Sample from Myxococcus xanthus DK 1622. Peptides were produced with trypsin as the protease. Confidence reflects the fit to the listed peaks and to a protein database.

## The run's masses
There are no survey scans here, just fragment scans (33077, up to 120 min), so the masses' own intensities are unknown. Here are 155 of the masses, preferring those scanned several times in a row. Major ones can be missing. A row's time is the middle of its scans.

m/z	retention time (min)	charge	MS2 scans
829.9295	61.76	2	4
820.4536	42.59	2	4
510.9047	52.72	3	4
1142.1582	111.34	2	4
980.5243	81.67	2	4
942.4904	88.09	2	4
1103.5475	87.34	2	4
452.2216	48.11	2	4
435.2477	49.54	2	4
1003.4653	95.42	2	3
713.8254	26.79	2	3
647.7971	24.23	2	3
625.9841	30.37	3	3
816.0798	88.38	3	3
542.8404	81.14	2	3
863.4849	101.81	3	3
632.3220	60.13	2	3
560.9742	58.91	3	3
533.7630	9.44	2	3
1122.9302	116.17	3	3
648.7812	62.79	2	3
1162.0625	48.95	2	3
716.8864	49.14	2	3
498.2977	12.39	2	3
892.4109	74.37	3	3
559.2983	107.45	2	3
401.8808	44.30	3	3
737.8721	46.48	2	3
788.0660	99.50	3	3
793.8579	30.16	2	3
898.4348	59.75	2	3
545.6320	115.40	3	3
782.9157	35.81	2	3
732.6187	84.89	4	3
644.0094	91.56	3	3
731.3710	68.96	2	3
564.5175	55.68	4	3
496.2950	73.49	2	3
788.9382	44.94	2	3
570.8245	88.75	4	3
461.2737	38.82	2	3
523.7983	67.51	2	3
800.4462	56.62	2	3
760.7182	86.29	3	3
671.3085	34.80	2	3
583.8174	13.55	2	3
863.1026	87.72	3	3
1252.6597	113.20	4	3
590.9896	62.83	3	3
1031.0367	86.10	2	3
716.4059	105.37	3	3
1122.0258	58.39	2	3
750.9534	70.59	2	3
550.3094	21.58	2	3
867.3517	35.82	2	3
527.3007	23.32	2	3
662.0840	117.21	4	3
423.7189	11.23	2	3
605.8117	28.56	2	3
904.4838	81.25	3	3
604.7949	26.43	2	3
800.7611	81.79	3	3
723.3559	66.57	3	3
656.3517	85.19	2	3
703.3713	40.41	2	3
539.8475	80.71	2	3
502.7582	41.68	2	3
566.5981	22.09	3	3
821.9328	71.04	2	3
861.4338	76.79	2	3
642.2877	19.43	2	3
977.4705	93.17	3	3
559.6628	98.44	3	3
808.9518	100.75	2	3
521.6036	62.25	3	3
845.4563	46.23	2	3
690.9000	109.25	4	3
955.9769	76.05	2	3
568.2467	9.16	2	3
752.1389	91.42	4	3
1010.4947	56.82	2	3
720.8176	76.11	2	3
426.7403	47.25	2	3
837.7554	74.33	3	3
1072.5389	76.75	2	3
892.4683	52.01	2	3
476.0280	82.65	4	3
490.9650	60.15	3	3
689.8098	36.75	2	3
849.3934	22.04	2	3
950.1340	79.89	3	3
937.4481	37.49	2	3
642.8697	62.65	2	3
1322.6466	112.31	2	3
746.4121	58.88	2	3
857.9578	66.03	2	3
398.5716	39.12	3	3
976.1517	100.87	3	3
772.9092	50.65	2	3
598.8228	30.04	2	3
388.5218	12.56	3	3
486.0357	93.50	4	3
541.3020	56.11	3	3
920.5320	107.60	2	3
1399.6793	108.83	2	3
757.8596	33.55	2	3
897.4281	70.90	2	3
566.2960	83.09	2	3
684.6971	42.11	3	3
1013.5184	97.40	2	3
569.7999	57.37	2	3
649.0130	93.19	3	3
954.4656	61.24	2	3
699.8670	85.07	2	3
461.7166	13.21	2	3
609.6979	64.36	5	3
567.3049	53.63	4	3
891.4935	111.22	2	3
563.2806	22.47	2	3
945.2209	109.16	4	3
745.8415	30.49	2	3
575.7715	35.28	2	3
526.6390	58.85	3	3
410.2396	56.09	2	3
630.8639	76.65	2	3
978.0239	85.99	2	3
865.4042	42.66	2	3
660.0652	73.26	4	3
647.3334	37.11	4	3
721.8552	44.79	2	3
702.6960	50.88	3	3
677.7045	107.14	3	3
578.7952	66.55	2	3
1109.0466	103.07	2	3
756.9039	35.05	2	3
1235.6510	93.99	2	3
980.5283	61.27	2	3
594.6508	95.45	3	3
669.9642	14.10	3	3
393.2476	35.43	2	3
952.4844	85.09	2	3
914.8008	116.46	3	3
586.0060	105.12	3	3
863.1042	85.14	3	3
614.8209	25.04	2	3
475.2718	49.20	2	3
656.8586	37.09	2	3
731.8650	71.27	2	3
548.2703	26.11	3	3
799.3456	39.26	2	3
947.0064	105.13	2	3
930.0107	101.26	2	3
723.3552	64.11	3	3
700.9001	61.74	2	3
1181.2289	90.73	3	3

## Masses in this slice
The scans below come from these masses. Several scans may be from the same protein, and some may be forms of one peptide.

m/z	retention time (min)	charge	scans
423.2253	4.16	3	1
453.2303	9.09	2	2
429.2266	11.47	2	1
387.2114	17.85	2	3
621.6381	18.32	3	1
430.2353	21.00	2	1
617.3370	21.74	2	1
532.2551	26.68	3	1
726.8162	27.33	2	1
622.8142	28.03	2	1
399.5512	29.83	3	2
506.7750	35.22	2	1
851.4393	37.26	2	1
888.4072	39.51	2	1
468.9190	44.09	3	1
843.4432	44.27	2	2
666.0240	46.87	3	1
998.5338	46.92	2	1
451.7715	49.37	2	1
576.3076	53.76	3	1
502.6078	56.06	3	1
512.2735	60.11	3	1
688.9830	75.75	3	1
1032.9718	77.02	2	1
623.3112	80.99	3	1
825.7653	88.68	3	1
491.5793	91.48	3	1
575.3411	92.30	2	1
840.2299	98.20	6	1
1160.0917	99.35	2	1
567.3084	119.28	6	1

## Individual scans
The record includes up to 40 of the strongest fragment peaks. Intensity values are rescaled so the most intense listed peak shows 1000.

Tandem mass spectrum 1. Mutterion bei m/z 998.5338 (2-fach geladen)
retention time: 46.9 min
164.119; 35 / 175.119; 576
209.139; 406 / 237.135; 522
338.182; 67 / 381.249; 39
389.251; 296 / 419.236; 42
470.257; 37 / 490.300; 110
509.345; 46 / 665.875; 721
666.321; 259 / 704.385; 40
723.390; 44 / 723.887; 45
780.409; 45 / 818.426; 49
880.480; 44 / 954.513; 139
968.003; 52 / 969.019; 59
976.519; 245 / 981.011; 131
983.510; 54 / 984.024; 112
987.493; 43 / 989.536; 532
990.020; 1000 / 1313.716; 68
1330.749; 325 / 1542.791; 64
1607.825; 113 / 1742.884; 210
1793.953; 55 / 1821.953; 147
Interpreted peaks: 990.02 precursor-NH3²⁺, 665.88 y(12)²⁺, 175.12 y(1), 989.54 precursor-H2O²⁺, 237.14 b(2), 209.14 a(2), 1330.75 y(12), 389.25 y(3), 666.32 b(6), 1742.88 y(16)-NH3, 1821.95 b(17), 1607.83 b(15), 1313.72 y(12)-NH3, 338.18 b(3), 1542.79 y(14)-NH3, 1793.95 a(17), 818.43 y(7), 780.41 y(14)²⁺, 723.89 y(13)²⁺+i, 880.48 y(16)²⁺, 723.39 y(13)²⁺, 419.24 b(4)-H2O, 704.39 y(6)
Best candidate: HVTVNDLSVGRNVSETIR - high, 99%
Protein: Alkyl hydroperoxide reductase C (ahpC, Q1DC07)

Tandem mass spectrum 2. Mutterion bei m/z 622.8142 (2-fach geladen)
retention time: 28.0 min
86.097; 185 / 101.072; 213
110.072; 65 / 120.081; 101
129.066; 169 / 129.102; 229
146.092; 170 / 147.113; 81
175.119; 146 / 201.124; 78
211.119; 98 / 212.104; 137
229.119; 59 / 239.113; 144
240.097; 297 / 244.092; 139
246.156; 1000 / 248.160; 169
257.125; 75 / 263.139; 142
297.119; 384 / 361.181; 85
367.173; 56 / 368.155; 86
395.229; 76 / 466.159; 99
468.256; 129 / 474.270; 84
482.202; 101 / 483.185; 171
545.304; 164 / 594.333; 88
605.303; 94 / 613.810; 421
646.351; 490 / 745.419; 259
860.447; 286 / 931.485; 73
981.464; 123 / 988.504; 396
Interpreted peaks: 246.16 y(2), 646.35 y(6), 613.81 precursor-H2O²⁺, 988.50 y(10), 297.12 b(3)-NH3, 240.10 b(2)-NH3, 860.45 y(8), 745.42 y(7), 101.07 a(1), 86.10 Imm-L/I, 483.19 b(5)-NH3, 129.07 int(GA), 545.30 y(5), 175.12 y(1), 239.11 b(2)-H2O, 244.09 int(GAD), 981.46 b(10)-H2O, 482.20 b(5)-H2O, 368.16 b(4)-NH3, 361.18 y(3), 474.27 y(4), 201.12 int(VT), 257.13 b(2), 931.49 y(9), 229.12 int(LD), 367.17 b(4)-H2O
Best candidate: QQGADVTALDAR - high, 99%
Protein: UDP-N-acetylmuramoylalanine--D-glutamate ligase (murD, Q1D0S8)

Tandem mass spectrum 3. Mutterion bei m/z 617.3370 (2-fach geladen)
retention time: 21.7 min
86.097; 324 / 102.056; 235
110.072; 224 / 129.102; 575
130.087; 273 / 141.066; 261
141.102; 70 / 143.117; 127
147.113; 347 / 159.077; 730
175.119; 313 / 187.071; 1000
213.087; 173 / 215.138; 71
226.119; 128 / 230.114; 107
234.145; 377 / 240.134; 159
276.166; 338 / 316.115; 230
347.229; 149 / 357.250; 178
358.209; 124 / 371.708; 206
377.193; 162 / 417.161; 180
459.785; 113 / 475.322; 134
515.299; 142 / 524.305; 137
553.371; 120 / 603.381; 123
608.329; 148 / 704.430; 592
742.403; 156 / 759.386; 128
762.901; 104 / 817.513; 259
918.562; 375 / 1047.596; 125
Interpreted peaks: 187.07 b(2), 159.08 a(2), 704.43 y(6), 129.10 y(1)-H2O, 234.15 y(2), 918.56 y(8), 147.11 y(1), 86.10 Imm-L/I, 130.09 y(1)-NH3, 817.51 y(7), 102.06 Imm-E, 316.12 b(3), 417.16 b(4), 347.23 y(3), 608.33 precursor-H2O²⁺, 515.30 y(9)-H2O²⁺, 524.31 y(9)²⁺, 475.32 y(4), 1047.60 y(9), 358.21 int(TQK), 603.38 y(5), 459.79 y(8)²⁺, 230.11 int(TQ), 215.14 int(TL)
Best candidate: GEETLTQKLSK - high, 99%
Protein: Alkyl hydroperoxide reductase C (ahpC, Q1DC07)

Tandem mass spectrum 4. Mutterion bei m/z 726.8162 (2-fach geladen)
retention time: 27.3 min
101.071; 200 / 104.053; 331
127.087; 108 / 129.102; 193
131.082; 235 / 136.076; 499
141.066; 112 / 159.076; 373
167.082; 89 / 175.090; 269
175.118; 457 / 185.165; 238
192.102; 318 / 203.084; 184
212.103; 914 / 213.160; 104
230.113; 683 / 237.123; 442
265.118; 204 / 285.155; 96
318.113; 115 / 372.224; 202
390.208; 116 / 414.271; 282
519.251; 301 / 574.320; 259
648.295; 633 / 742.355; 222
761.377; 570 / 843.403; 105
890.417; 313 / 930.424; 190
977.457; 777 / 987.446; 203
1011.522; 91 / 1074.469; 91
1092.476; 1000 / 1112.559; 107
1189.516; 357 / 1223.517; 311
Interpreted peaks: 1092.48 y(9), 212.10 b(3)-H2O, 977.46 y(8), 230.11 b(3), 648.30 y(5), 761.38 y(6), 175.12 y(1), 159.08 b(2), 104.05 Imm-M, 890.42 y(7), 1223.52 y(10), 519.25 y(4), 175.09 int(AM-CO), 131.08 a(2), 101.07 Imm-Q, 203.08 int(AM), 390.21 y(3), 318.11 int(AMD), 141.07 b(2)-H2O, 1074.47 y(9)-H2O
Best candidate: ASAMDSELEEQSR - high, 99%
Protein: Uncharacterized protein (MXAN_2291, Q1DA11)

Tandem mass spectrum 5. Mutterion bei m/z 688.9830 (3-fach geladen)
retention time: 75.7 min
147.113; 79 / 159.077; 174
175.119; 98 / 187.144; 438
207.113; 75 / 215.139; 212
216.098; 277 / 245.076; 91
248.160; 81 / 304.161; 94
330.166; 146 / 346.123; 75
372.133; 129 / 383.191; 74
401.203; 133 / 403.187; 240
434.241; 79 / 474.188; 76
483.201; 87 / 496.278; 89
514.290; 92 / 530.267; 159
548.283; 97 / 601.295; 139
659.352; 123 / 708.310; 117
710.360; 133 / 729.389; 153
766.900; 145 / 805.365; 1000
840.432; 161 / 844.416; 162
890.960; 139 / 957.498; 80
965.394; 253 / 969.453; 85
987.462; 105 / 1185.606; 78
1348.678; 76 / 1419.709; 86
Interpreted peaks: 805.37 y(6), 187.14 a(2), 965.39 y(7), 403.19 y(6)²⁺, 215.14 b(2), 530.27 y(4)-H2O, 330.17 b(3), 401.20 b(4), 372.13 int(PC(cam)N), 708.31 y(5), 987.46 b(9), 548.28 y(4), 514.29 b(5), 245.08 int(DE), 496.28 b(5)-H2O, 483.20 y(7)²⁺, 969.45 b(9)-H2O, 248.16 y(2), 147.11 y(1), 434.24 y(3), 346.12 int(TDE), 383.19 b(4)-H2O
Best candidate: TLDALQTDELC(cam)PC(cam)NWTK - high, 99%
Protein: Alkyl hydroperoxide reductase C (ahpC, Q1DC07)
Looks chimeric with: TGGATFLAYDLIDKAPEER [z=3] - 159.08 b(2), 175.12 y(1), 216.10 b(3), 304.16 y(2), 601.30 y(5), 729.39 y(6), 844.42 y(7), 957.50 y(8), 1185.61 y(10), 1348.68 y(11), 1419.71 y(12)

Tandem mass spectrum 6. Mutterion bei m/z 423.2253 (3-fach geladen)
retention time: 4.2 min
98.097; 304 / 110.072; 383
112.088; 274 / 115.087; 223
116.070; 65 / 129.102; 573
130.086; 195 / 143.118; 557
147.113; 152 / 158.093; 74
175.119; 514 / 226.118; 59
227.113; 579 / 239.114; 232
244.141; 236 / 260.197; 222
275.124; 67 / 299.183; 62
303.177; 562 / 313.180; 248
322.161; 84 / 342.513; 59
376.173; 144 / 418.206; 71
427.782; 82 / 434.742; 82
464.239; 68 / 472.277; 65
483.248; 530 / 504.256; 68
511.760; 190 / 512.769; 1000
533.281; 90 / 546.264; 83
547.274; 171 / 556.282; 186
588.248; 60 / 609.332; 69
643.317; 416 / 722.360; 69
Interpreted peaks: 512.77 y(10)²⁺, 227.11 b(2)-NH3, 303.18 y(3), 483.25 b(9)²⁺, 175.12 y(1), 643.32 y(7), 112.09 Imm-R-NH3, 313.18 b(5)²⁺, 244.14 b(2), 511.76 b(10)²⁺, 547.27 b(11)²⁺, 322.16 y(7)²⁺, 546.26 y(6), 158.09 y(1)-NH3, 418.21 y(4), 504.26 y(10)-NH3²⁺, 464.24 y(9)²⁺, 226.12 int(PQ)
Best candidate: SRPQRPGADGAR - high, 99%
Protein: non-specific serine/threonine protein kinase (MXAN_3099, Q1D7S1)

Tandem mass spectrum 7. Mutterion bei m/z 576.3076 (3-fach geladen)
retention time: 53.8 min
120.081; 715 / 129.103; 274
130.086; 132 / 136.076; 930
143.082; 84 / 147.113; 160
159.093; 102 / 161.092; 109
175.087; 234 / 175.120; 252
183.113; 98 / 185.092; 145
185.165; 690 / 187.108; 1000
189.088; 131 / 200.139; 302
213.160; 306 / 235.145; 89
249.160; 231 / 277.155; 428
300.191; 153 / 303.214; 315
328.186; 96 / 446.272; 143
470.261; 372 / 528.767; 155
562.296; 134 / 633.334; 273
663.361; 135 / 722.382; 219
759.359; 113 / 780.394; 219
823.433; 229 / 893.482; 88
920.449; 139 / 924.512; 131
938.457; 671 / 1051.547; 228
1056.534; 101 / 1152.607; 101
Interpreted peaks: 120.08 Imm-F, 303.21 y(2), 633.33 y(6), 175.12 y(1), 1051.55 y(10), 780.39 y(7), 562.30 y(5), 189.09 b(2), 161.09 a(2), 1152.61 y(11), 893.48 y(8)
Best candidate: STTTALTGTLFASGDKR - fairly high, 90%
Protein: UDP-N-acetylmuramoylalanine--D-glutamate ligase (murD, Q1D0S8)
Looks chimeric with: VLDTFETIGR [z=2] - 213.16 b(2), 328.19 b(3), 446.27 y(4), 722.38 y(6), 823.43 y(7), 938.46 y(8)

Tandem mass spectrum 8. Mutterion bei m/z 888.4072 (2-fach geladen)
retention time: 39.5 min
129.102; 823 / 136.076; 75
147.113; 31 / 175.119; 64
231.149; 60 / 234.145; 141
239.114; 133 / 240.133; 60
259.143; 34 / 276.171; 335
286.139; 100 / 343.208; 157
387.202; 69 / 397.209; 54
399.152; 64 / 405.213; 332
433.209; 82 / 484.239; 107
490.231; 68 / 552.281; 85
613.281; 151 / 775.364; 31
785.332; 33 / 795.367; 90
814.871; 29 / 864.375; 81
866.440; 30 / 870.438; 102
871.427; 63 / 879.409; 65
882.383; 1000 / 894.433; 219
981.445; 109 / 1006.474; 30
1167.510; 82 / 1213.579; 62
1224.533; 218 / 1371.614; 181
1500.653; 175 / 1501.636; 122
Interpreted peaks: 882.38 y(8), 129.10 y(1)-H2O, 276.17 b(2), 405.21 b(3), 894.43 b(8), 1224.53 y(12), 1371.61 y(13), 1500.65 y(14), 613.28 y(5), 234.15 y(2), 981.45 y(9), 484.24 y(4), 286.14 int(GEV), 795.37 b(7), 552.28 b(4), 1167.51 y(11), 864.38 y(8)-H2O, 136.08 Imm-Y, 387.20 b(3)-H2O, 879.41 precursor-H2O²⁺, 399.15 int(PGDE), 397.21 y(3), 259.14 b(2)-NH3, 785.33 y(7), 147.11 y(1), 866.44 a(8), 814.87 y(15)²⁺
Best candidate: FKEFGGEVPGDESYSK - high, 99%
Protein: Receptor family ligand-binding protein (MXAN_1151, Q1DD62)

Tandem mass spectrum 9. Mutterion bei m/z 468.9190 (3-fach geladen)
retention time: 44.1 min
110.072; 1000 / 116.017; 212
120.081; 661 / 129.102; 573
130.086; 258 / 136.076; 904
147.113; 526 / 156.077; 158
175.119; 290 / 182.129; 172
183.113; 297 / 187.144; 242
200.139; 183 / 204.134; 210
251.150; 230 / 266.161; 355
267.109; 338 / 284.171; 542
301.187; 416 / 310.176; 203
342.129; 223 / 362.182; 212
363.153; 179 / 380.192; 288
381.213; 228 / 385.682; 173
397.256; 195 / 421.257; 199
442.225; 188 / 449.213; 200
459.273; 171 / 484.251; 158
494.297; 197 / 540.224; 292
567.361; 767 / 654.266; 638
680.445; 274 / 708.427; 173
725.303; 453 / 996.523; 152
Interpreted peaks: 110.07 Imm-H, 567.36 y(5), 654.27 b(5), 129.10 y(1)-H2O, 284.17 y(2), 147.11 y(1), 725.30 b(6), 266.16 y(2)-H2O, 267.11 b(2), 540.22 b(4), 380.19 b(3), 680.45 y(6), 130.09 y(1)-NH3, 251.15 int(LH), 362.18 b(3)-H2O, 421.26 int(GILH), 397.26 y(3), 363.15 b(6)²⁺
Best candidate: HELC(cam)NALGILHK - high, 99%
Protein: Alkyl hydroperoxide reductase C (ahpC, Q1DC07)

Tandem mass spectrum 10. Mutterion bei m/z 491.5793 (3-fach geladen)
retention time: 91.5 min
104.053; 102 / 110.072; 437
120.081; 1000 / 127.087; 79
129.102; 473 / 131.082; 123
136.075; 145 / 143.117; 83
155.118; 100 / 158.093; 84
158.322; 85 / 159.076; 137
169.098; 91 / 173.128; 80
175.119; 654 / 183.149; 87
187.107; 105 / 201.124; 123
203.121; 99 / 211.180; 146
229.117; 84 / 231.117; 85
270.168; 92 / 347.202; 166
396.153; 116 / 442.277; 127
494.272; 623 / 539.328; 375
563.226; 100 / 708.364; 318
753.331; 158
Interpreted peaks: 120.08 Imm-F, 175.12 y(1), 494.27 y(4), 708.36 y(6), 347.20 y(3), 159.08 b(2), 131.08 a(2), 104.05 Imm-M, 563.23 b(6)-H2O, 158.09 y(1)-NH3
Best candidate: SAFSMGLADVFTAR - fairly high, 90%
Protein: Receptor family ligand-binding protein (MXAN_1151, Q1DD62)

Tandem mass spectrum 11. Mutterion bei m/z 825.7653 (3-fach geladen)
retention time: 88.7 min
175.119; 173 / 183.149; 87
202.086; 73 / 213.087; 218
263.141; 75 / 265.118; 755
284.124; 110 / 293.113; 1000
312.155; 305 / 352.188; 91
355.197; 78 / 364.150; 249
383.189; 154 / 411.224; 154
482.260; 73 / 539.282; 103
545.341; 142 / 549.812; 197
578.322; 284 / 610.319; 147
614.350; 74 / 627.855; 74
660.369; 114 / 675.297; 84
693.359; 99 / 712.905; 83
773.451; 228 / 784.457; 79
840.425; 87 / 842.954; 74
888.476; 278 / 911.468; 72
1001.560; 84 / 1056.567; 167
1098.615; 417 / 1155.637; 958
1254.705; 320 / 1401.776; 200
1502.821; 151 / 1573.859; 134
Interpreted peaks: 293.11 b(2), 1155.64 y(10), 265.12 a(2), 1098.62 y(9), 1254.71 y(11), 312.16 int(PDV), 578.32 y(10)²⁺, 888.48 y(7), 364.15 b(3), 773.45 y(6), 213.09 int(PD), 1401.78 y(12), 549.81 y(9)²⁺, 175.12 y(1), 1056.57 y(19)²⁺, 411.22 int(PDVV), 1502.82 y(13), 610.32 int(PDVVQA), 545.34 y(4), 1573.86 y(14), 660.37 y(5), 284.12 int(APD), 539.28 int(PDVVQ), 1001.56 y(8), 675.30 b(6), 627.86 y(11)²⁺, 842.95 y(15)-NH3²⁺
Best candidate: YEAPDVVQATFVGPIDLDEIKR - high, 99%
Protein: STAS/SEC14 domain-containing protein (MXAN_7297, Q1CW13)

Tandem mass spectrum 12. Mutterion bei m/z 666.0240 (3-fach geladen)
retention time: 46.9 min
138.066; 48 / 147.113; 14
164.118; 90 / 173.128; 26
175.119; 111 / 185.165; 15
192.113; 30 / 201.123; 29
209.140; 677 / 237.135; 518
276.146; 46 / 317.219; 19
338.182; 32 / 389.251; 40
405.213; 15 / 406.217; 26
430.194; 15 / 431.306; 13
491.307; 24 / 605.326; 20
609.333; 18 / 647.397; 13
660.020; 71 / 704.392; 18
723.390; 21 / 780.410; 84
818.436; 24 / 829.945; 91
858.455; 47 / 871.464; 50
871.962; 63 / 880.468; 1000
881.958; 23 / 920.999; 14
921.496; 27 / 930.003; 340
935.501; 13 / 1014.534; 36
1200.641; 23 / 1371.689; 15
Same neutral mass as scan 1, in a different charge state and at about the same time. The peaks in common include scan 1's b(3), y(1), y(3), y(6), y(7), y(13)²⁺, y(14)²⁺ and y(16)²⁺.
Interpreted peaks: 880.47 y(16)²⁺, 209.14 a(2), 237.14 b(2), 930.00 y(17)²⁺, 175.12 y(1), 829.95 y(15)²⁺, 780.41 y(14)²⁺, 660.02 precursor-H2O³⁺, 871.96 y(16)-NH3²⁺, 871.46 y(16)-H2O²⁺, 389.25 y(3), 1014.53 y(9)-NH3, 338.18 b(3), 201.12 int(VT), 921.50 y(17)-NH3²⁺, 173.13 int(VT-CO), 818.44 y(7), 1200.64 y(11)-NH3, 723.39 y(13)²⁺, 605.33 y(5), 609.33 y(11)²⁺, 704.39 y(6), 430.19 int(TVND), 921.00 y(17)-H2O²⁺
Best candidate: HVTVNDLSVGRNVSETIR - high, 99%
Protein: Alkyl hydroperoxide reductase C (ahpC, Q1DC07)

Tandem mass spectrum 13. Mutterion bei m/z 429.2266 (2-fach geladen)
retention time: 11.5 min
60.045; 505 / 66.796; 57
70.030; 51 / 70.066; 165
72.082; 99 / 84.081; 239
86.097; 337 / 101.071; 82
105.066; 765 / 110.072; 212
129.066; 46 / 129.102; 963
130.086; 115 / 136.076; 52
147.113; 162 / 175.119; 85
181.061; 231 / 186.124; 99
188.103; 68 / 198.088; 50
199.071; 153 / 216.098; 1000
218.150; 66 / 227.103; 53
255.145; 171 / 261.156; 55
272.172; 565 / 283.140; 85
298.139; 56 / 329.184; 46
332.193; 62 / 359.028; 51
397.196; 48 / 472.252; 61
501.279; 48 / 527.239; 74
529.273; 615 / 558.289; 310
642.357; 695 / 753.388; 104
Interpreted peaks: 216.10 b(2), 642.36 y(6), 529.27 y(5), 272.17 y(2), 60.05 a(1), 86.10 Imm-L/I, 255.15 y(2)-NH3, 70.07 Imm-P, 199.07 b(2)-NH3, 753.39 y(7)-NH3, 175.12 y(1), 101.07 Imm-Q, 188.10 a(2), 472.25 y(4), 298.14 int(AEP), 227.10 int(EP), 198.09 b(2)-H2O, 329.18 b(3), 129.07 int(GA)
Best candidate: SQLGAEPR - high, 99%
Protein: STAS/SEC14 domain-containing protein (MXAN_7297, Q1CW13)

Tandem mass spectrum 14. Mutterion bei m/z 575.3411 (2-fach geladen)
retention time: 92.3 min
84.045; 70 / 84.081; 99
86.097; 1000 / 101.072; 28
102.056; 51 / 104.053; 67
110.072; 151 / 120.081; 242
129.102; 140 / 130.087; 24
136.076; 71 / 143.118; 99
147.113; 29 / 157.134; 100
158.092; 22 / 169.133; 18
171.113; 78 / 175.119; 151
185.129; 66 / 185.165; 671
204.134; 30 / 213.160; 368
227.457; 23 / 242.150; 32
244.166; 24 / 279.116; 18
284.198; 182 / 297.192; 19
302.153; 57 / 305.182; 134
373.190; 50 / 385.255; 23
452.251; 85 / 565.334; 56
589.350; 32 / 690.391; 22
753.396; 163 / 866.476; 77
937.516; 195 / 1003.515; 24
Interpreted peaks: 86.10 Imm-L/I, 185.17 a(2), 213.16 b(2), 120.08 Imm-F, 937.52 y(9), 284.20 b(3), 753.40 y(7), 129.10 y(1)-H2O, 305.18 y(3), 157.13 int(IA-CO), 143.12 int(LG-CO), 84.08 Imm-K-NH3, 452.25 y(4), 171.11 int(LG), 866.48 y(8), 104.05 Imm-M, 185.13 int(IA), 302.15 int(LGM), 565.33 y(5), 373.19 int(ALGM), 242.15 int(ALG), 204.13 y(2), 147.11 y(1), 130.09 y(1)-NH3
Best candidate: VIALGMLFTGK - high, 99%
Protein: STAS/SEC14 domain-containing protein (MXAN_7297, Q1CW13)

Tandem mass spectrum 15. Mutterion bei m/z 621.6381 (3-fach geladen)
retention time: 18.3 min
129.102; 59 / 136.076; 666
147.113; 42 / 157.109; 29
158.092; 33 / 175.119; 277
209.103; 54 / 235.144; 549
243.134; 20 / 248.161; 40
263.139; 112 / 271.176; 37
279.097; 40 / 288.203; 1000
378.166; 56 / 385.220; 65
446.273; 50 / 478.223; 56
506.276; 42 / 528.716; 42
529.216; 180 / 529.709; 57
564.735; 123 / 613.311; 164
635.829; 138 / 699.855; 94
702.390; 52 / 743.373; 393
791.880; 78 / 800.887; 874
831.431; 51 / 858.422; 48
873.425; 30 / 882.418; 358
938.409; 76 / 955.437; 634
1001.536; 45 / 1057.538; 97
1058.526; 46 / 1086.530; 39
Interpreted peaks: 800.89 y(15)²⁺, 136.08 Imm-Y, 235.14 a(2), 743.37 y(14)²⁺, 882.42 y(16)²⁺, 175.12 y(1), 635.83 y(12)²⁺, 263.14 b(2), 699.86 y(13)²⁺, 791.88 y(15)-H2O²⁺, 378.17 b(3), 702.39 y(7), 831.43 y(8), 446.27 y(4), 279.10 int(YD), 158.09 y(1)-NH3, 157.11 y(1)-H2O
Best candidate: VYDSQGRPEEGAQAVTR - high, 99%
Protein: Receptor family ligand-binding protein (MXAN_1151, Q1DD62)

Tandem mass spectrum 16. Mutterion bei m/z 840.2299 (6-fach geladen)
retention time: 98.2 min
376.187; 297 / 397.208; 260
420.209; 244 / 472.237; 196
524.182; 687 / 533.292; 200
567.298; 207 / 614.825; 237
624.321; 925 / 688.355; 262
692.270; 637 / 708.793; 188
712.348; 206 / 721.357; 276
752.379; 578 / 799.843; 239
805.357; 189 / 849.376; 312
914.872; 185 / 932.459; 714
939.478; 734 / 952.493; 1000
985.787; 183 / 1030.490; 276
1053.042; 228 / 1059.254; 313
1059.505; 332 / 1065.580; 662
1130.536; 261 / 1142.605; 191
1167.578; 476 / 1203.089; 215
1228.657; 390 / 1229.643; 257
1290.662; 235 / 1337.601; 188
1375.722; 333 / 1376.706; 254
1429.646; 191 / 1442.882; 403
Interpreted peaks: no assignments
Best candidate: none found

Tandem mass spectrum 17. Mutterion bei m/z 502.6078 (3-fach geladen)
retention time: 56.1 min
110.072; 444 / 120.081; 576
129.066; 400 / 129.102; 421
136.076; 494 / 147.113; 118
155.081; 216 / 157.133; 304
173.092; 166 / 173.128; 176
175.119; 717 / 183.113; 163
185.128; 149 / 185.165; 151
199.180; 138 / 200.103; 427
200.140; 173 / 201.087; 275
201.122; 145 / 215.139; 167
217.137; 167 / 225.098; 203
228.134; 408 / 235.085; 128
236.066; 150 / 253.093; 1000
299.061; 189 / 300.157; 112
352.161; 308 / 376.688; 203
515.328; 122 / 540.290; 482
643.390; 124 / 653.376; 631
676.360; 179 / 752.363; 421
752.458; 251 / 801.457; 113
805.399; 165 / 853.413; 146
Interpreted peaks: 175.12 y(1), 540.29 y(4), 110.07 Imm-H, 200.10 b(3), 752.36 y(6), 129.07 b(2), 376.69 y(6)²⁺, 853.41 y(7)
Best candidate: GAAILNLTPDHIDR - fairly high, 90%
Protein: UDP-N-acetylmuramoylalanine--D-glutamate ligase (murD, Q1D0S8)

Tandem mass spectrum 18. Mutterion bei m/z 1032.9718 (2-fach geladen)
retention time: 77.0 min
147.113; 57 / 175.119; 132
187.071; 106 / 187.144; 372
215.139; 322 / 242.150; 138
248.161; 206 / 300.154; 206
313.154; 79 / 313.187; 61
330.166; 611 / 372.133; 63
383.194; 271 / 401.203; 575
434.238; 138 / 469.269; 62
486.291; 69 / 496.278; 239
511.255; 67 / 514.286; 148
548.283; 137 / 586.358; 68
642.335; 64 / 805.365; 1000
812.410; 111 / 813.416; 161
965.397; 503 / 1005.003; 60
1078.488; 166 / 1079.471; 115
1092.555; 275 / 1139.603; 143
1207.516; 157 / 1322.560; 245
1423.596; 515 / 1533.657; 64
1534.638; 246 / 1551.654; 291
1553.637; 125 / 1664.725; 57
Same neutral mass as scan 5, at another charge. Recurring here: that scan's b(4), b(5), y(1), y(2), y(3), y(4), y(6) and y(7).
Interpreted peaks: 805.37 y(6), 330.17 b(3), 401.20 b(4), 1423.60 y(11), 965.40 y(7), 187.14 a(2), 215.14 b(2), 1551.65 y(12), 383.19 b(4)-H2O, 1534.64 y(12)-NH3, 1322.56 y(10), 496.28 b(5)-H2O, 248.16 y(2), 300.15 int(LDA), 1078.49 y(8), 1207.52 y(9), 514.29 b(5), 242.15 int(LQ), 434.24 y(3), 548.28 y(4), 187.07 int(DA), 486.29 a(5), 1533.66 y(12)-H2O, 372.13 int(PC(cam)N), 313.19 int(ALQ), 1664.73 y(13), 147.11 y(1)
Best candidate: TLDALQTDELC(cam)PC(cam)NWTK - high, 99%
Protein: Alkyl hydroperoxide reductase C (ahpC, Q1DC07)

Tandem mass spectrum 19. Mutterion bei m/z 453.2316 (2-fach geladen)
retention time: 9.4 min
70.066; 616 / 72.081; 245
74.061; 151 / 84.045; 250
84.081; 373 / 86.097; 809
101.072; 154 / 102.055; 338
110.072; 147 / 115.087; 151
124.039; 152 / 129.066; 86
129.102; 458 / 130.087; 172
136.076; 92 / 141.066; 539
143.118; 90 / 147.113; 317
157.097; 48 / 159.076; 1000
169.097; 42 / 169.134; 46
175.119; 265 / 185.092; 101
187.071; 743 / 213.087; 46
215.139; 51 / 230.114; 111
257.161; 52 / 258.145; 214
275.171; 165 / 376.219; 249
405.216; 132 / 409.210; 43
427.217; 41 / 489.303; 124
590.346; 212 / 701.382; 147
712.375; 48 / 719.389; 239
Compared with scan 3, the neutral mass is about 328.21 Da lighter. Recurring here: that scan's b(2) and y(1). Shifted by that mass: scan 3's y(5) to 275.17 (y(2) here), y(6) to 376.22 (y(3) here), y(7) to 489.30 (y(4) here), y(8) to 590.35 (y(5) here), y(9) to 719.39 (y(6) here).
Interpreted peaks: 159.08 a(2), 86.10 Imm-L/I, 187.07 b(2), 129.10 y(1)-H2O, 84.08 Imm-K-NH3, 102.06 Imm-E, 147.11 y(1), 84.05 Imm-E-H2O, 376.22 y(3), 719.39 y(6), 258.15 y(2)-NH3, 590.35 y(5), 130.09 y(1)-NH3, 275.17 y(2), 101.07 Imm-Q, 74.06 Imm-T, 701.38 y(6)-H2O, 489.30 y(4), 230.11 int(TQ), 257.16 y(2)-H2O, 215.14 int(TL)
Best candidate: GEETLTQK - high, 99%
Protein: Alkyl hydroperoxide reductase C (ahpC, Q1DC07)

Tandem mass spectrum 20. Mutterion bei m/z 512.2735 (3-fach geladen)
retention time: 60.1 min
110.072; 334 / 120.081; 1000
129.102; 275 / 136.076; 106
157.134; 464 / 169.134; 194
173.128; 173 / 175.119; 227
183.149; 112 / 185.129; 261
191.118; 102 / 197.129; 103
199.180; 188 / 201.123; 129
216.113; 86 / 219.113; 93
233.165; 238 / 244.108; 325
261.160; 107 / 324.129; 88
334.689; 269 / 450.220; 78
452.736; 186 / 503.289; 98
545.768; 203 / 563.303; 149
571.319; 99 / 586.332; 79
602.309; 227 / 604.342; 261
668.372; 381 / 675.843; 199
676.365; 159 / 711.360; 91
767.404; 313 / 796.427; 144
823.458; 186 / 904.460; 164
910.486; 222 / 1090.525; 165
Interpreted peaks: 120.08 Imm-F, 157.13 a(2), 110.07 Imm-H, 767.40 y(6), 185.13 b(2), 604.34 y(5), 233.17 int(FL-CO), 602.31 y(10)²⁺, 175.12 y(1), 545.77 y(9)²⁺, 675.84 y(11)²⁺, 452.74 y(7)²⁺, 1090.53 y(9), 904.46 y(7), 261.16 int(FL), 136.08 Imm-Y, 191.12 int(AF-CO), 503.29 y(4), 219.11 int(AF), 711.36 y(12)²⁺, 324.13 int(GEH), 586.33 y(5)-H2O
Best candidate: LAFLGEHYTLTNR - high, 99%
Protein: UDP-N-acetylmuramoylalanine--D-glutamate ligase (murD, Q1D0S8)
Looks chimeric with: ISFLIDSTK [z=2] - 201.12 b(2), 450.22 y(4), 563.30 y(5), 823.46 y(7), 910.49 y(8)

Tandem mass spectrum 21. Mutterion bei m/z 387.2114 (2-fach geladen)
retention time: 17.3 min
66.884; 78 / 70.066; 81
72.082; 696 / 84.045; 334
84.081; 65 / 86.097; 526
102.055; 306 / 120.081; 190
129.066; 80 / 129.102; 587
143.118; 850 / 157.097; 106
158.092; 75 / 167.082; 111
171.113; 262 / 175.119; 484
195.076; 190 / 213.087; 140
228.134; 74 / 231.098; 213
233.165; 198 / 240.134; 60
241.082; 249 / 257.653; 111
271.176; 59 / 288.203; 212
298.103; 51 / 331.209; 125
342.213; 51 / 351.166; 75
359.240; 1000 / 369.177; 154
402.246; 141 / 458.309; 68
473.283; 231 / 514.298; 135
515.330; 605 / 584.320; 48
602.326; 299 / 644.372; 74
Interpreted peaks: 359.24 y(3), 72.08 Imm-V, 515.33 y(5), 129.10 int(GV-CO), 86.10 Imm-L/I, 175.12 y(1), 84.05 Imm-E-H2O, 102.06 a(1), 241.08 b(2)-H2O, 231.10 a(2), 288.20 y(2), 157.10 int(GV), 158.09 y(1)-NH3, 644.37 y(6), 228.13 int(GVA), 458.31 y(4), 271.18 y(2)-NH3, 342.21 y(3)-NH3, 298.10 b(3)-H2O
Best candidate: EEGVALR - high, 99%
Protein: Alkyl hydroperoxide reductase C (ahpC, Q1DC07)
Looks chimeric with: GLEAAGVR [z=2] - 171.11 b(2), 331.21 y(3), 402.25 y(4), 473.28 y(5), 602.33 y(6)

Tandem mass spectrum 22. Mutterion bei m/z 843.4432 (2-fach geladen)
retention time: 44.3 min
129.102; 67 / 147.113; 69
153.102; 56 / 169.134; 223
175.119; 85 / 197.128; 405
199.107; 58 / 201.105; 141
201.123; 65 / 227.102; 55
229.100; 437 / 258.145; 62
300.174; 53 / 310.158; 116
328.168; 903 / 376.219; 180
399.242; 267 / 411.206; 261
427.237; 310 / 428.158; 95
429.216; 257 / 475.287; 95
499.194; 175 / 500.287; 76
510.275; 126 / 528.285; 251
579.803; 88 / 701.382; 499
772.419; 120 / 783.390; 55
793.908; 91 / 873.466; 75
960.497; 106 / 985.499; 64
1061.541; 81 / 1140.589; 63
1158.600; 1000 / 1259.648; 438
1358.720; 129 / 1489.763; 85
Interpreted peaks: 1158.60 y(11), 328.17 b(3), 701.38 y(6), 1259.65 y(12), 229.10 int(PM), 197.13 b(2), 427.24 b(4), 399.24 a(4), 429.22 int(PMVT), 528.29 b(5), 169.13 a(2), 376.22 y(3), 201.11 int(PM-CO), 1358.72 y(13), 510.28 b(5)-H2O, 772.42 y(7), 310.16 b(3)-H2O, 960.50 y(9), 475.29 y(4), 793.91 y(15)²⁺, 579.80 y(11)²⁺, 1489.76 y(14), 1061.54 y(10), 500.29 a(5), 873.47 y(8), 147.11 y(1), 129.10 y(1)-H2O, 201.12 int(VT), 985.50 b(10), 1140.59 y(11)-H2O, 258.15 y(2)-NH3, 199.11 int(TP), 227.10 int(PE), 300.17 a(3)
Best candidate: VPMVTPTSTAPEVTQK - high, 99%
Protein: Receptor family ligand-binding protein (MXAN_1151, Q1DD62)

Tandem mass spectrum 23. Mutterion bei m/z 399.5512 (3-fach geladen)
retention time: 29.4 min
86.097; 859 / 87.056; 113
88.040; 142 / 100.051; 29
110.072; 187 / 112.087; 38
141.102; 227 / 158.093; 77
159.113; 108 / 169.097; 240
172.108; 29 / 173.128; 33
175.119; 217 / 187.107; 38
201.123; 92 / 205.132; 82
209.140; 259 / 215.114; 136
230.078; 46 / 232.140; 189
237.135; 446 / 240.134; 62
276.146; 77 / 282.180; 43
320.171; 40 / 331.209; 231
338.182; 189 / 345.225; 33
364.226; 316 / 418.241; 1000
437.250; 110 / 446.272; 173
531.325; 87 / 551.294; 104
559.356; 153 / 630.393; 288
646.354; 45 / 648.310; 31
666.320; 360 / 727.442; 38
Compared with scan 12, this peptide measures about 799.42 Da lighter. The peaks in common include scan 12's b(2), b(3) and y(1).
Interpreted peaks: 418.24 y(4), 86.10 Imm-L/I, 237.14 b(2), 666.32 b(6), 209.14 a(2), 331.21 y(3), 175.12 y(1), 338.18 b(3), 232.14 y(2), 110.07 Imm-H, 88.04 Imm-D, 215.11 y(2)-NH3, 87.06 Imm-N, 437.25 b(4), 159.11 int(SV-CO), 551.29 b(5), 201.12 int(VT), 531.33 y(5), 158.09 y(1)-NH3, 230.08 int(ND), 646.35 y(6), 320.17 b(3)-H2O, 187.11 int(SV), 112.09 Imm-R-NH3, 173.13 int(VT-CO), 648.31 b(6)-H2O
Best candidate: HVTVNDLSVGR - high, 99%
Protein: Alkyl hydroperoxide reductase C (ahpC, Q1DC07)
Looks chimeric with: APAITGIR [z=2] - 169.10 b(2), 240.13 b(3), 345.23 y(3), 446.27 y(4), 559.36 y(5), 630.39 y(6), 727.44 y(7)

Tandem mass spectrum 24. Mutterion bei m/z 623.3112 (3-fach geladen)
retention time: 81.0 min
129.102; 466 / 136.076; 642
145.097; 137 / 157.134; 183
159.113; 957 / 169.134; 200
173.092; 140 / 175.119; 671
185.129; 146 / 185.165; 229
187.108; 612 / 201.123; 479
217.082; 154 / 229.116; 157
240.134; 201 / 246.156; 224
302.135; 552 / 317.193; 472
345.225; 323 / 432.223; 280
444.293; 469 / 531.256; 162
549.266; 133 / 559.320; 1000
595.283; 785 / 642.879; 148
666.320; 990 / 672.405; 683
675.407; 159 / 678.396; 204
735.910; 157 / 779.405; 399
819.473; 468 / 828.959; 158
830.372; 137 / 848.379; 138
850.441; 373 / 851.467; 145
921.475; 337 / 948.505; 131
Interpreted peaks: 666.32 y(6), 595.28 y(5), 175.12 y(1), 136.08 Imm-Y, 317.19 y(3), 779.41 y(7), 850.44 y(8), 921.48 y(9), 432.22 y(4), 246.16 y(2), 157.13 int(AL-CO), 531.26 b(6)-H2O, 185.13 int(AL), 173.09 b(2), 848.38 b(9), 830.37 b(9)-H2O, 145.10 a(2), 549.27 b(6)
Best candidate: ATYGGVPDSVAALAYDAAR - high, 99%
Protein: Receptor family ligand-binding protein (MXAN_1151, Q1DD62)
Looks chimeric with: SVDISESSNEFLDVVAR [z=3] - 187.11 b(2), 302.14 b(3), 345.23 y(3), 444.29 y(4), 559.32 y(5), 672.41 y(6), 819.47 y(7)

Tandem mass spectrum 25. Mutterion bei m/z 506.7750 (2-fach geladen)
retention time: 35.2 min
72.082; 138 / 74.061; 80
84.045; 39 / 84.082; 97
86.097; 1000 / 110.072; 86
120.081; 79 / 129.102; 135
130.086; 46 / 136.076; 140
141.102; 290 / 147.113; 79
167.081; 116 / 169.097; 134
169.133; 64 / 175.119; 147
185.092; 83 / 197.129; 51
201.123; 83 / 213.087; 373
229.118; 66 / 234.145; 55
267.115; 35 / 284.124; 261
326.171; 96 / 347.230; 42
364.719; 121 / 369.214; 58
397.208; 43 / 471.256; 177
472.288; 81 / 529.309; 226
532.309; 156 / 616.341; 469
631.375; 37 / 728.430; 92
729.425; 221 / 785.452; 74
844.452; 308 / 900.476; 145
Interpreted peaks: 86.10 Imm-L/I, 616.34 y(6), 213.09 int(PD), 844.45 y(8), 141.10 a(2), 284.12 b(3), 529.31 y(5), 729.43 y(7), 471.26 y(9)²⁺, 175.12 y(1), 169.10 b(2), 167.08 int(PS-H2O), 326.17 int(PDL), 201.12 int(LS), 185.09 int(PS), 472.29 y(4), 229.12 int(DL), 369.21 a(4), 397.21 b(4)
Best candidate: APDLSGPSLR - high, 99%
Protein: Receptor family ligand-binding protein (MXAN_1151, Q1DD62)

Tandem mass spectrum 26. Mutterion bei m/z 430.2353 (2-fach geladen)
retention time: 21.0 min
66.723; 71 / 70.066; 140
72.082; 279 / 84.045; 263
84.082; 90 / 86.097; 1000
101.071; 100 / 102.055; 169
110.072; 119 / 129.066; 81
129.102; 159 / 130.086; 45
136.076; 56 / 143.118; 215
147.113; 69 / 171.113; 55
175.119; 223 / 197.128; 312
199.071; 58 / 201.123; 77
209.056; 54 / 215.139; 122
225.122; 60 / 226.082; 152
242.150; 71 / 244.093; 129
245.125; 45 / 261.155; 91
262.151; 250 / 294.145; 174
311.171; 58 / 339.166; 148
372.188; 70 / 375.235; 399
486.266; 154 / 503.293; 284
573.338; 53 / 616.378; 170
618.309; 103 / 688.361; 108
Interpreted peaks: 86.10 Imm-L/I, 375.24 y(3), 503.29 y(4), 84.05 Imm-E-H2O, 262.15 y(2), 175.12 y(1), 616.38 y(5), 102.06 a(1), 486.27 y(4)-NH3, 226.08 b(2)-H2O, 339.17 b(3)-H2O, 244.09 b(2), 101.07 Imm-Q, 201.12 int(LS), 242.15 int(LQ), 245.13 y(2)-NH3
Best candidate: ENLQLSR - high, 99%
Protein: Receptor family ligand-binding protein (MXAN_1151, Q1DD62)

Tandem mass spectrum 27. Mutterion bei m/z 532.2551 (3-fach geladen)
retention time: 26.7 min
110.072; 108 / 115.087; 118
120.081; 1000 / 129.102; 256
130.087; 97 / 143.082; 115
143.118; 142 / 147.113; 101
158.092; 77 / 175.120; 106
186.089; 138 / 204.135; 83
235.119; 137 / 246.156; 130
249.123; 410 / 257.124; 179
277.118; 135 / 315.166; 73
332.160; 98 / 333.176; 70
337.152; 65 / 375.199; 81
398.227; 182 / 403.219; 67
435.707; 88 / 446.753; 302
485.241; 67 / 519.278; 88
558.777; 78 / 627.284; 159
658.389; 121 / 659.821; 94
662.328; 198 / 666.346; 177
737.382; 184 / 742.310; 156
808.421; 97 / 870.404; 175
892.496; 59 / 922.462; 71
Interpreted peaks: 120.08 Imm-F, 249.12 a(2), 870.40 y(7), 627.28 y(5), 742.31 y(6), 277.12 b(2), 246.16 y(2), 110.07 Imm-H, 175.12 y(1), 659.82 y(11)²⁺, 435.71 y(7)²⁺, 375.20 y(3), 558.78 y(9)²⁺, 158.09 y(1)-NH3, 485.24 y(8)²⁺
Best candidate: FETTFVKDHDEAR - high, 99%
Protein: STAS/SEC14 domain-containing protein (MXAN_7297, Q1CW13)

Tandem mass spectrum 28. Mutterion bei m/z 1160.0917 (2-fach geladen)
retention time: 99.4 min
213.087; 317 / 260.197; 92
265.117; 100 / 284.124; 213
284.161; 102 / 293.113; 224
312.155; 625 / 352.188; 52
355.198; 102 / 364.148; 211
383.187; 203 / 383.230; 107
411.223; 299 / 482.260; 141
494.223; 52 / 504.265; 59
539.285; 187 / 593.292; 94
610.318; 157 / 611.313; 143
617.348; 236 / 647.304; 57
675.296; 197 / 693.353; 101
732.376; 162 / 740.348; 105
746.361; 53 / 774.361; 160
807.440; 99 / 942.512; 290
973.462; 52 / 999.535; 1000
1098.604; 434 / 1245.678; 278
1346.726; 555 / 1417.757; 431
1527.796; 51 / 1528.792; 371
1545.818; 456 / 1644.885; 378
Against scan 11, the neutral mass is about 156.11 Da lighter. The peaks in common include that scan's b(2), b(3) and b(6). Shifted by that mass: that scan's y(5) to 504.27 (y(4) here), y(6) to 617.35 (y(5) here), y(7) to 732.38 (y(6) here), y(9) to 942.51 (y(8) here), y(10) to 999.54 (y(9) here).
Interpreted peaks: 999.54 y(9), 312.16 int(PDV), 1346.73 y(12), 1545.82 y(14), 1098.60 y(10), 1417.76 y(13), 1644.89 y(15), 1528.79 y(14)-NH3, 213.09 int(PD), 411.22 int(PDVV), 942.51 y(8), 1245.68 y(11), 617.35 y(5), 293.11 b(2), 284.12 int(APD), 364.15 b(3), 675.30 b(6), 539.29 int(PDVVQ), 732.38 y(6), 774.36 b(7), 610.32 int(PDVVQA), 265.12 a(2), 260.20 y(2), 504.27 y(4), 647.30 a(6), 973.46 b(9), 1527.80 y(14)-H2O
Best candidate: YEAPDVVQATFVGPIDLDEIK - high, 99%
Protein: STAS/SEC14 domain-containing protein (MXAN_7297, Q1CW13)

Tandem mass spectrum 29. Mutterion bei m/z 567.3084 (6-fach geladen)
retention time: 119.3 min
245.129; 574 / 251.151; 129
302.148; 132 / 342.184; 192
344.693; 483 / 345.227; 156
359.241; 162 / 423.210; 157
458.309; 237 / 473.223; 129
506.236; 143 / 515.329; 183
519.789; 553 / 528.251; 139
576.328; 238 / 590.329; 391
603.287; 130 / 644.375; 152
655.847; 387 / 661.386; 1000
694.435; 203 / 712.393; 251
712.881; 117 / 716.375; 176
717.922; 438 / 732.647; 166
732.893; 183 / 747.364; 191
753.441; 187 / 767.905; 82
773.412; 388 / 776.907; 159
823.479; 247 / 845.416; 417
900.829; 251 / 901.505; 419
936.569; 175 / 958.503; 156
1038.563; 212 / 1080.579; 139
Interpreted peaks: 661.39 y(12)²⁺, 245.13 int(PF), 519.79 y(9)²⁺, 717.92 y(13)²⁺, 901.51 y(8), 773.41 y(7), 576.33 y(10)²⁺, 458.31 y(4), 1038.56 y(9), 342.18 int(PML), 753.44 y(14)²⁺, 515.33 y(5), 359.24 y(3), 644.38 y(6), 528.25 int(PMLAD), 251.15 int(LH), 473.22 int(PFPM)
Best candidate: NLPFPMLADIKHELC(cam)NALGILHKEEGVALR - low, 45% or NLPFPMLADLKHELC(cam)NALGILHKEEGVALR - low, 45%
I/L variants: identical fragment masses.
Protein: Alkyl hydroperoxide reductase C (ahpC, Q1DC07)

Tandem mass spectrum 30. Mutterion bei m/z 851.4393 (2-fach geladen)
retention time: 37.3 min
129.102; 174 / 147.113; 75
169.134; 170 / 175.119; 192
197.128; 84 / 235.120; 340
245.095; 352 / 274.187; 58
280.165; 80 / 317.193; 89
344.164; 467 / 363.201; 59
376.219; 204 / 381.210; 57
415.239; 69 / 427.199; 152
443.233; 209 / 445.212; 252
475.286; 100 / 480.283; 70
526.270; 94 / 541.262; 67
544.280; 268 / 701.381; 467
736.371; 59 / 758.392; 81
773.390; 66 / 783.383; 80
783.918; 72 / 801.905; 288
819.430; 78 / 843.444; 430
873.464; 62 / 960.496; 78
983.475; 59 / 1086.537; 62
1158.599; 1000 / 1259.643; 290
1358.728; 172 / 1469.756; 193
Compared with scan 22, this peptide measures about 15.99 Da heavier. The peaks in common include scan 22's y(1), y(3), y(4), y(6), y(8), y(9), y(11) and y(12). Moved by the same mass, divided by the ion's charge: scan 22's b(3) to 344.16, b(4) to 443.23, b(5) to 544.28, y(15)²⁺ to 801.91.
Interpreted peaks: 1158.60 y(11), 701.38 y(6), 344.16 b(3), 245.10 int(PM(ox)), 1259.64 y(12), 801.91 y(15)²⁺, 544.28 b(5), 445.21 int(PM(ox)VT), 443.23 b(4), 376.22 y(3), 129.10 y(1)-H2O, 169.13 a(2), 475.29 y(4), 526.27 b(5)-H2O, 197.13 b(2), 280.17 b(3)-CH4SO, 960.50 y(9), 147.11 y(1), 480.28 b(5)-CH4SO, 415.24 a(4), 873.46 y(8)
Best candidate: VPM(ox)VTPTSTAPEVTQK - high, 99%
Protein: Receptor family ligand-binding protein (MXAN_1151, Q1DD62)

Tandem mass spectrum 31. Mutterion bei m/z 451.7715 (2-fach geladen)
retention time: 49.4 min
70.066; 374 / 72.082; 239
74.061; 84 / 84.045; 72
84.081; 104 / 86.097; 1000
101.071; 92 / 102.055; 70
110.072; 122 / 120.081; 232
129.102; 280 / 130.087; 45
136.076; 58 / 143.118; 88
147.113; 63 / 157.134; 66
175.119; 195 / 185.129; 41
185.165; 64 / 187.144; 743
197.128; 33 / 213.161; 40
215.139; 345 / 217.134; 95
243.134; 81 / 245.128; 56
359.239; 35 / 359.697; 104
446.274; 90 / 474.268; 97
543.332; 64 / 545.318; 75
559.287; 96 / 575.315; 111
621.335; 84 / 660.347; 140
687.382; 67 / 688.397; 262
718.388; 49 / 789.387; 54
Interpreted peaks: 86.10 Imm-L/I, 187.14 a(2), 215.14 b(2), 688.40 y(6), 175.12 y(1), 575.32 y(5), 446.27 y(4), 74.06 a(1), 243.13 int(LE), 84.05 Imm-E-H2O, 102.06 Imm-E, 157.13 int(LA-CO), 185.13 int(LA), 197.13 b(2)-H2O
Best candidate: TLLELASR - fairly high, 90%
Protein: non-specific serine/threonine protein kinase (MXAN_3099, Q1D7S1)

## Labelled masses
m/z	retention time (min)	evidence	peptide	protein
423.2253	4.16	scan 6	SRPQRPGADGAR	non-specific serine/threonine protein kinase (Q1D7S1)
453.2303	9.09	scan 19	GEETLTQK	ahpC
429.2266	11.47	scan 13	SQLGAEPR	STAS/SEC14 domain-containing protein (Q1CW13)
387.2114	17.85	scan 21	EEGVALR	ahpC
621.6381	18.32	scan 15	VYDSQGRPEEGAQAVTR	Receptor family ligand-binding protein (Q1DD62)
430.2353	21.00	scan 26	ENLQLSR	Receptor family ligand-binding protein (Q1DD62)
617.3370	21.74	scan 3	GEETLTQKLSK	ahpC
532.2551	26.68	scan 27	FETTFVKDHDEAR	STAS/SEC14 domain-containing protein (Q1CW13)
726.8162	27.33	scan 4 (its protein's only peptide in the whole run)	ASAMDSELEEQSR	Uncharacterized protein (Q1DA11) (rests on one peptide)
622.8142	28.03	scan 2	QQGADVTALDAR	murD
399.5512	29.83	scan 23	HVTVNDLSVGR	ahpC
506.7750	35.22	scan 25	APDLSGPSLR	Receptor family ligand-binding protein (Q1DD62)
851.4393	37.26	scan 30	VPM(ox)VTPTSTAPEVTQK	Receptor family ligand-binding protein (Q1DD62)
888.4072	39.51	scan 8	FKEFGGEVPGDESYSK	Receptor family ligand-binding protein (Q1DD62)
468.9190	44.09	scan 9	HELC(cam)NALGILHK	ahpC
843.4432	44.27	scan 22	VPMVTPTSTAPEVTQK	Receptor family ligand-binding protein (Q1DD62)
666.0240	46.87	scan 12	HVTVNDLSVGRNVSETIR	ahpC
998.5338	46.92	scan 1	HVTVNDLSVGRNVSETIR	ahpC
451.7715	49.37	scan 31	TLLELASR	non-specific serine/threonine protein kinase (Q1D7S1)
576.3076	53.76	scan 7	STTTALTGTLFASGDKR	murD
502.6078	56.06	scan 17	GAAILNLTPDHIDR	murD
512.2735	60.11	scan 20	LAFLGEHYTLTNR	murD
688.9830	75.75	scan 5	TLDALQTDELC(cam)PC(cam)NWTK	ahpC
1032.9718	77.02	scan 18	TLDALQTDELC(cam)PC(cam)NWTK	ahpC
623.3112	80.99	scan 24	ATYGGVPDSVAALAYDAAR	Receptor family ligand-binding protein (Q1DD62)
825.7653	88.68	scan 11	YEAPDVVQATFVGPIDLDEIKR	STAS/SEC14 domain-containing protein (Q1CW13)
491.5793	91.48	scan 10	SAFSMGLADVFTAR	Receptor family ligand-binding protein (Q1DD62)
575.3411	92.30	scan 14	VIALGMLFTGK	STAS/SEC14 domain-containing protein (Q1CW13)
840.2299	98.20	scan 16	unknown	-
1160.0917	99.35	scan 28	YEAPDVVQATFVGPIDLDEIK	STAS/SEC14 domain-containing protein (Q1CW13)
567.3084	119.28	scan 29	NLPFPMLADIKHELC(cam)NALGILHKEEGVALR (I or L uncertain)	ahpC

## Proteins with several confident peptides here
- Scans 1, 3, 5, 9, 12, 18, 19, 21, 23 and 29: 8 peptides of Alkyl hydroperoxide reductase C (ahpC, Q1DC07). These scans cover residues 95-124 and 137-182 of its 184 residues.
- Scans 2, 7, 17 and 20: 4 peptides of UDP-N-acetylmuramoylalanine--D-glutamate ligase (murD, Q1D0S8). These scans cover residues 28-39, 123-139, 182-195 and 268-280 of its 455 residues.
- Scans 6 and 31: 2 peptides of non-specific serine/threonine protein kinase (MXAN_3099, Q1D7S1). These scans cover residues 327-334 and 468-479 of its 772 residues.
- Scans 8, 10, 15, 22, 24, 25, 26 and 30: 7 peptides of Receptor family ligand-binding protein (MXAN_1151, Q1DD62). These scans cover residues 51-67, 98-113, 137-143, 152-181, 272-290 and 299-308 of its 354 residues.
- Scans 11, 13, 14, 27 and 28: 5 peptides of STAS/SEC14 domain-containing protein (MXAN_7297, Q1CW13). These scans cover residues 28-49, 73-80, 110-120 and 123-135 of its 150 residues.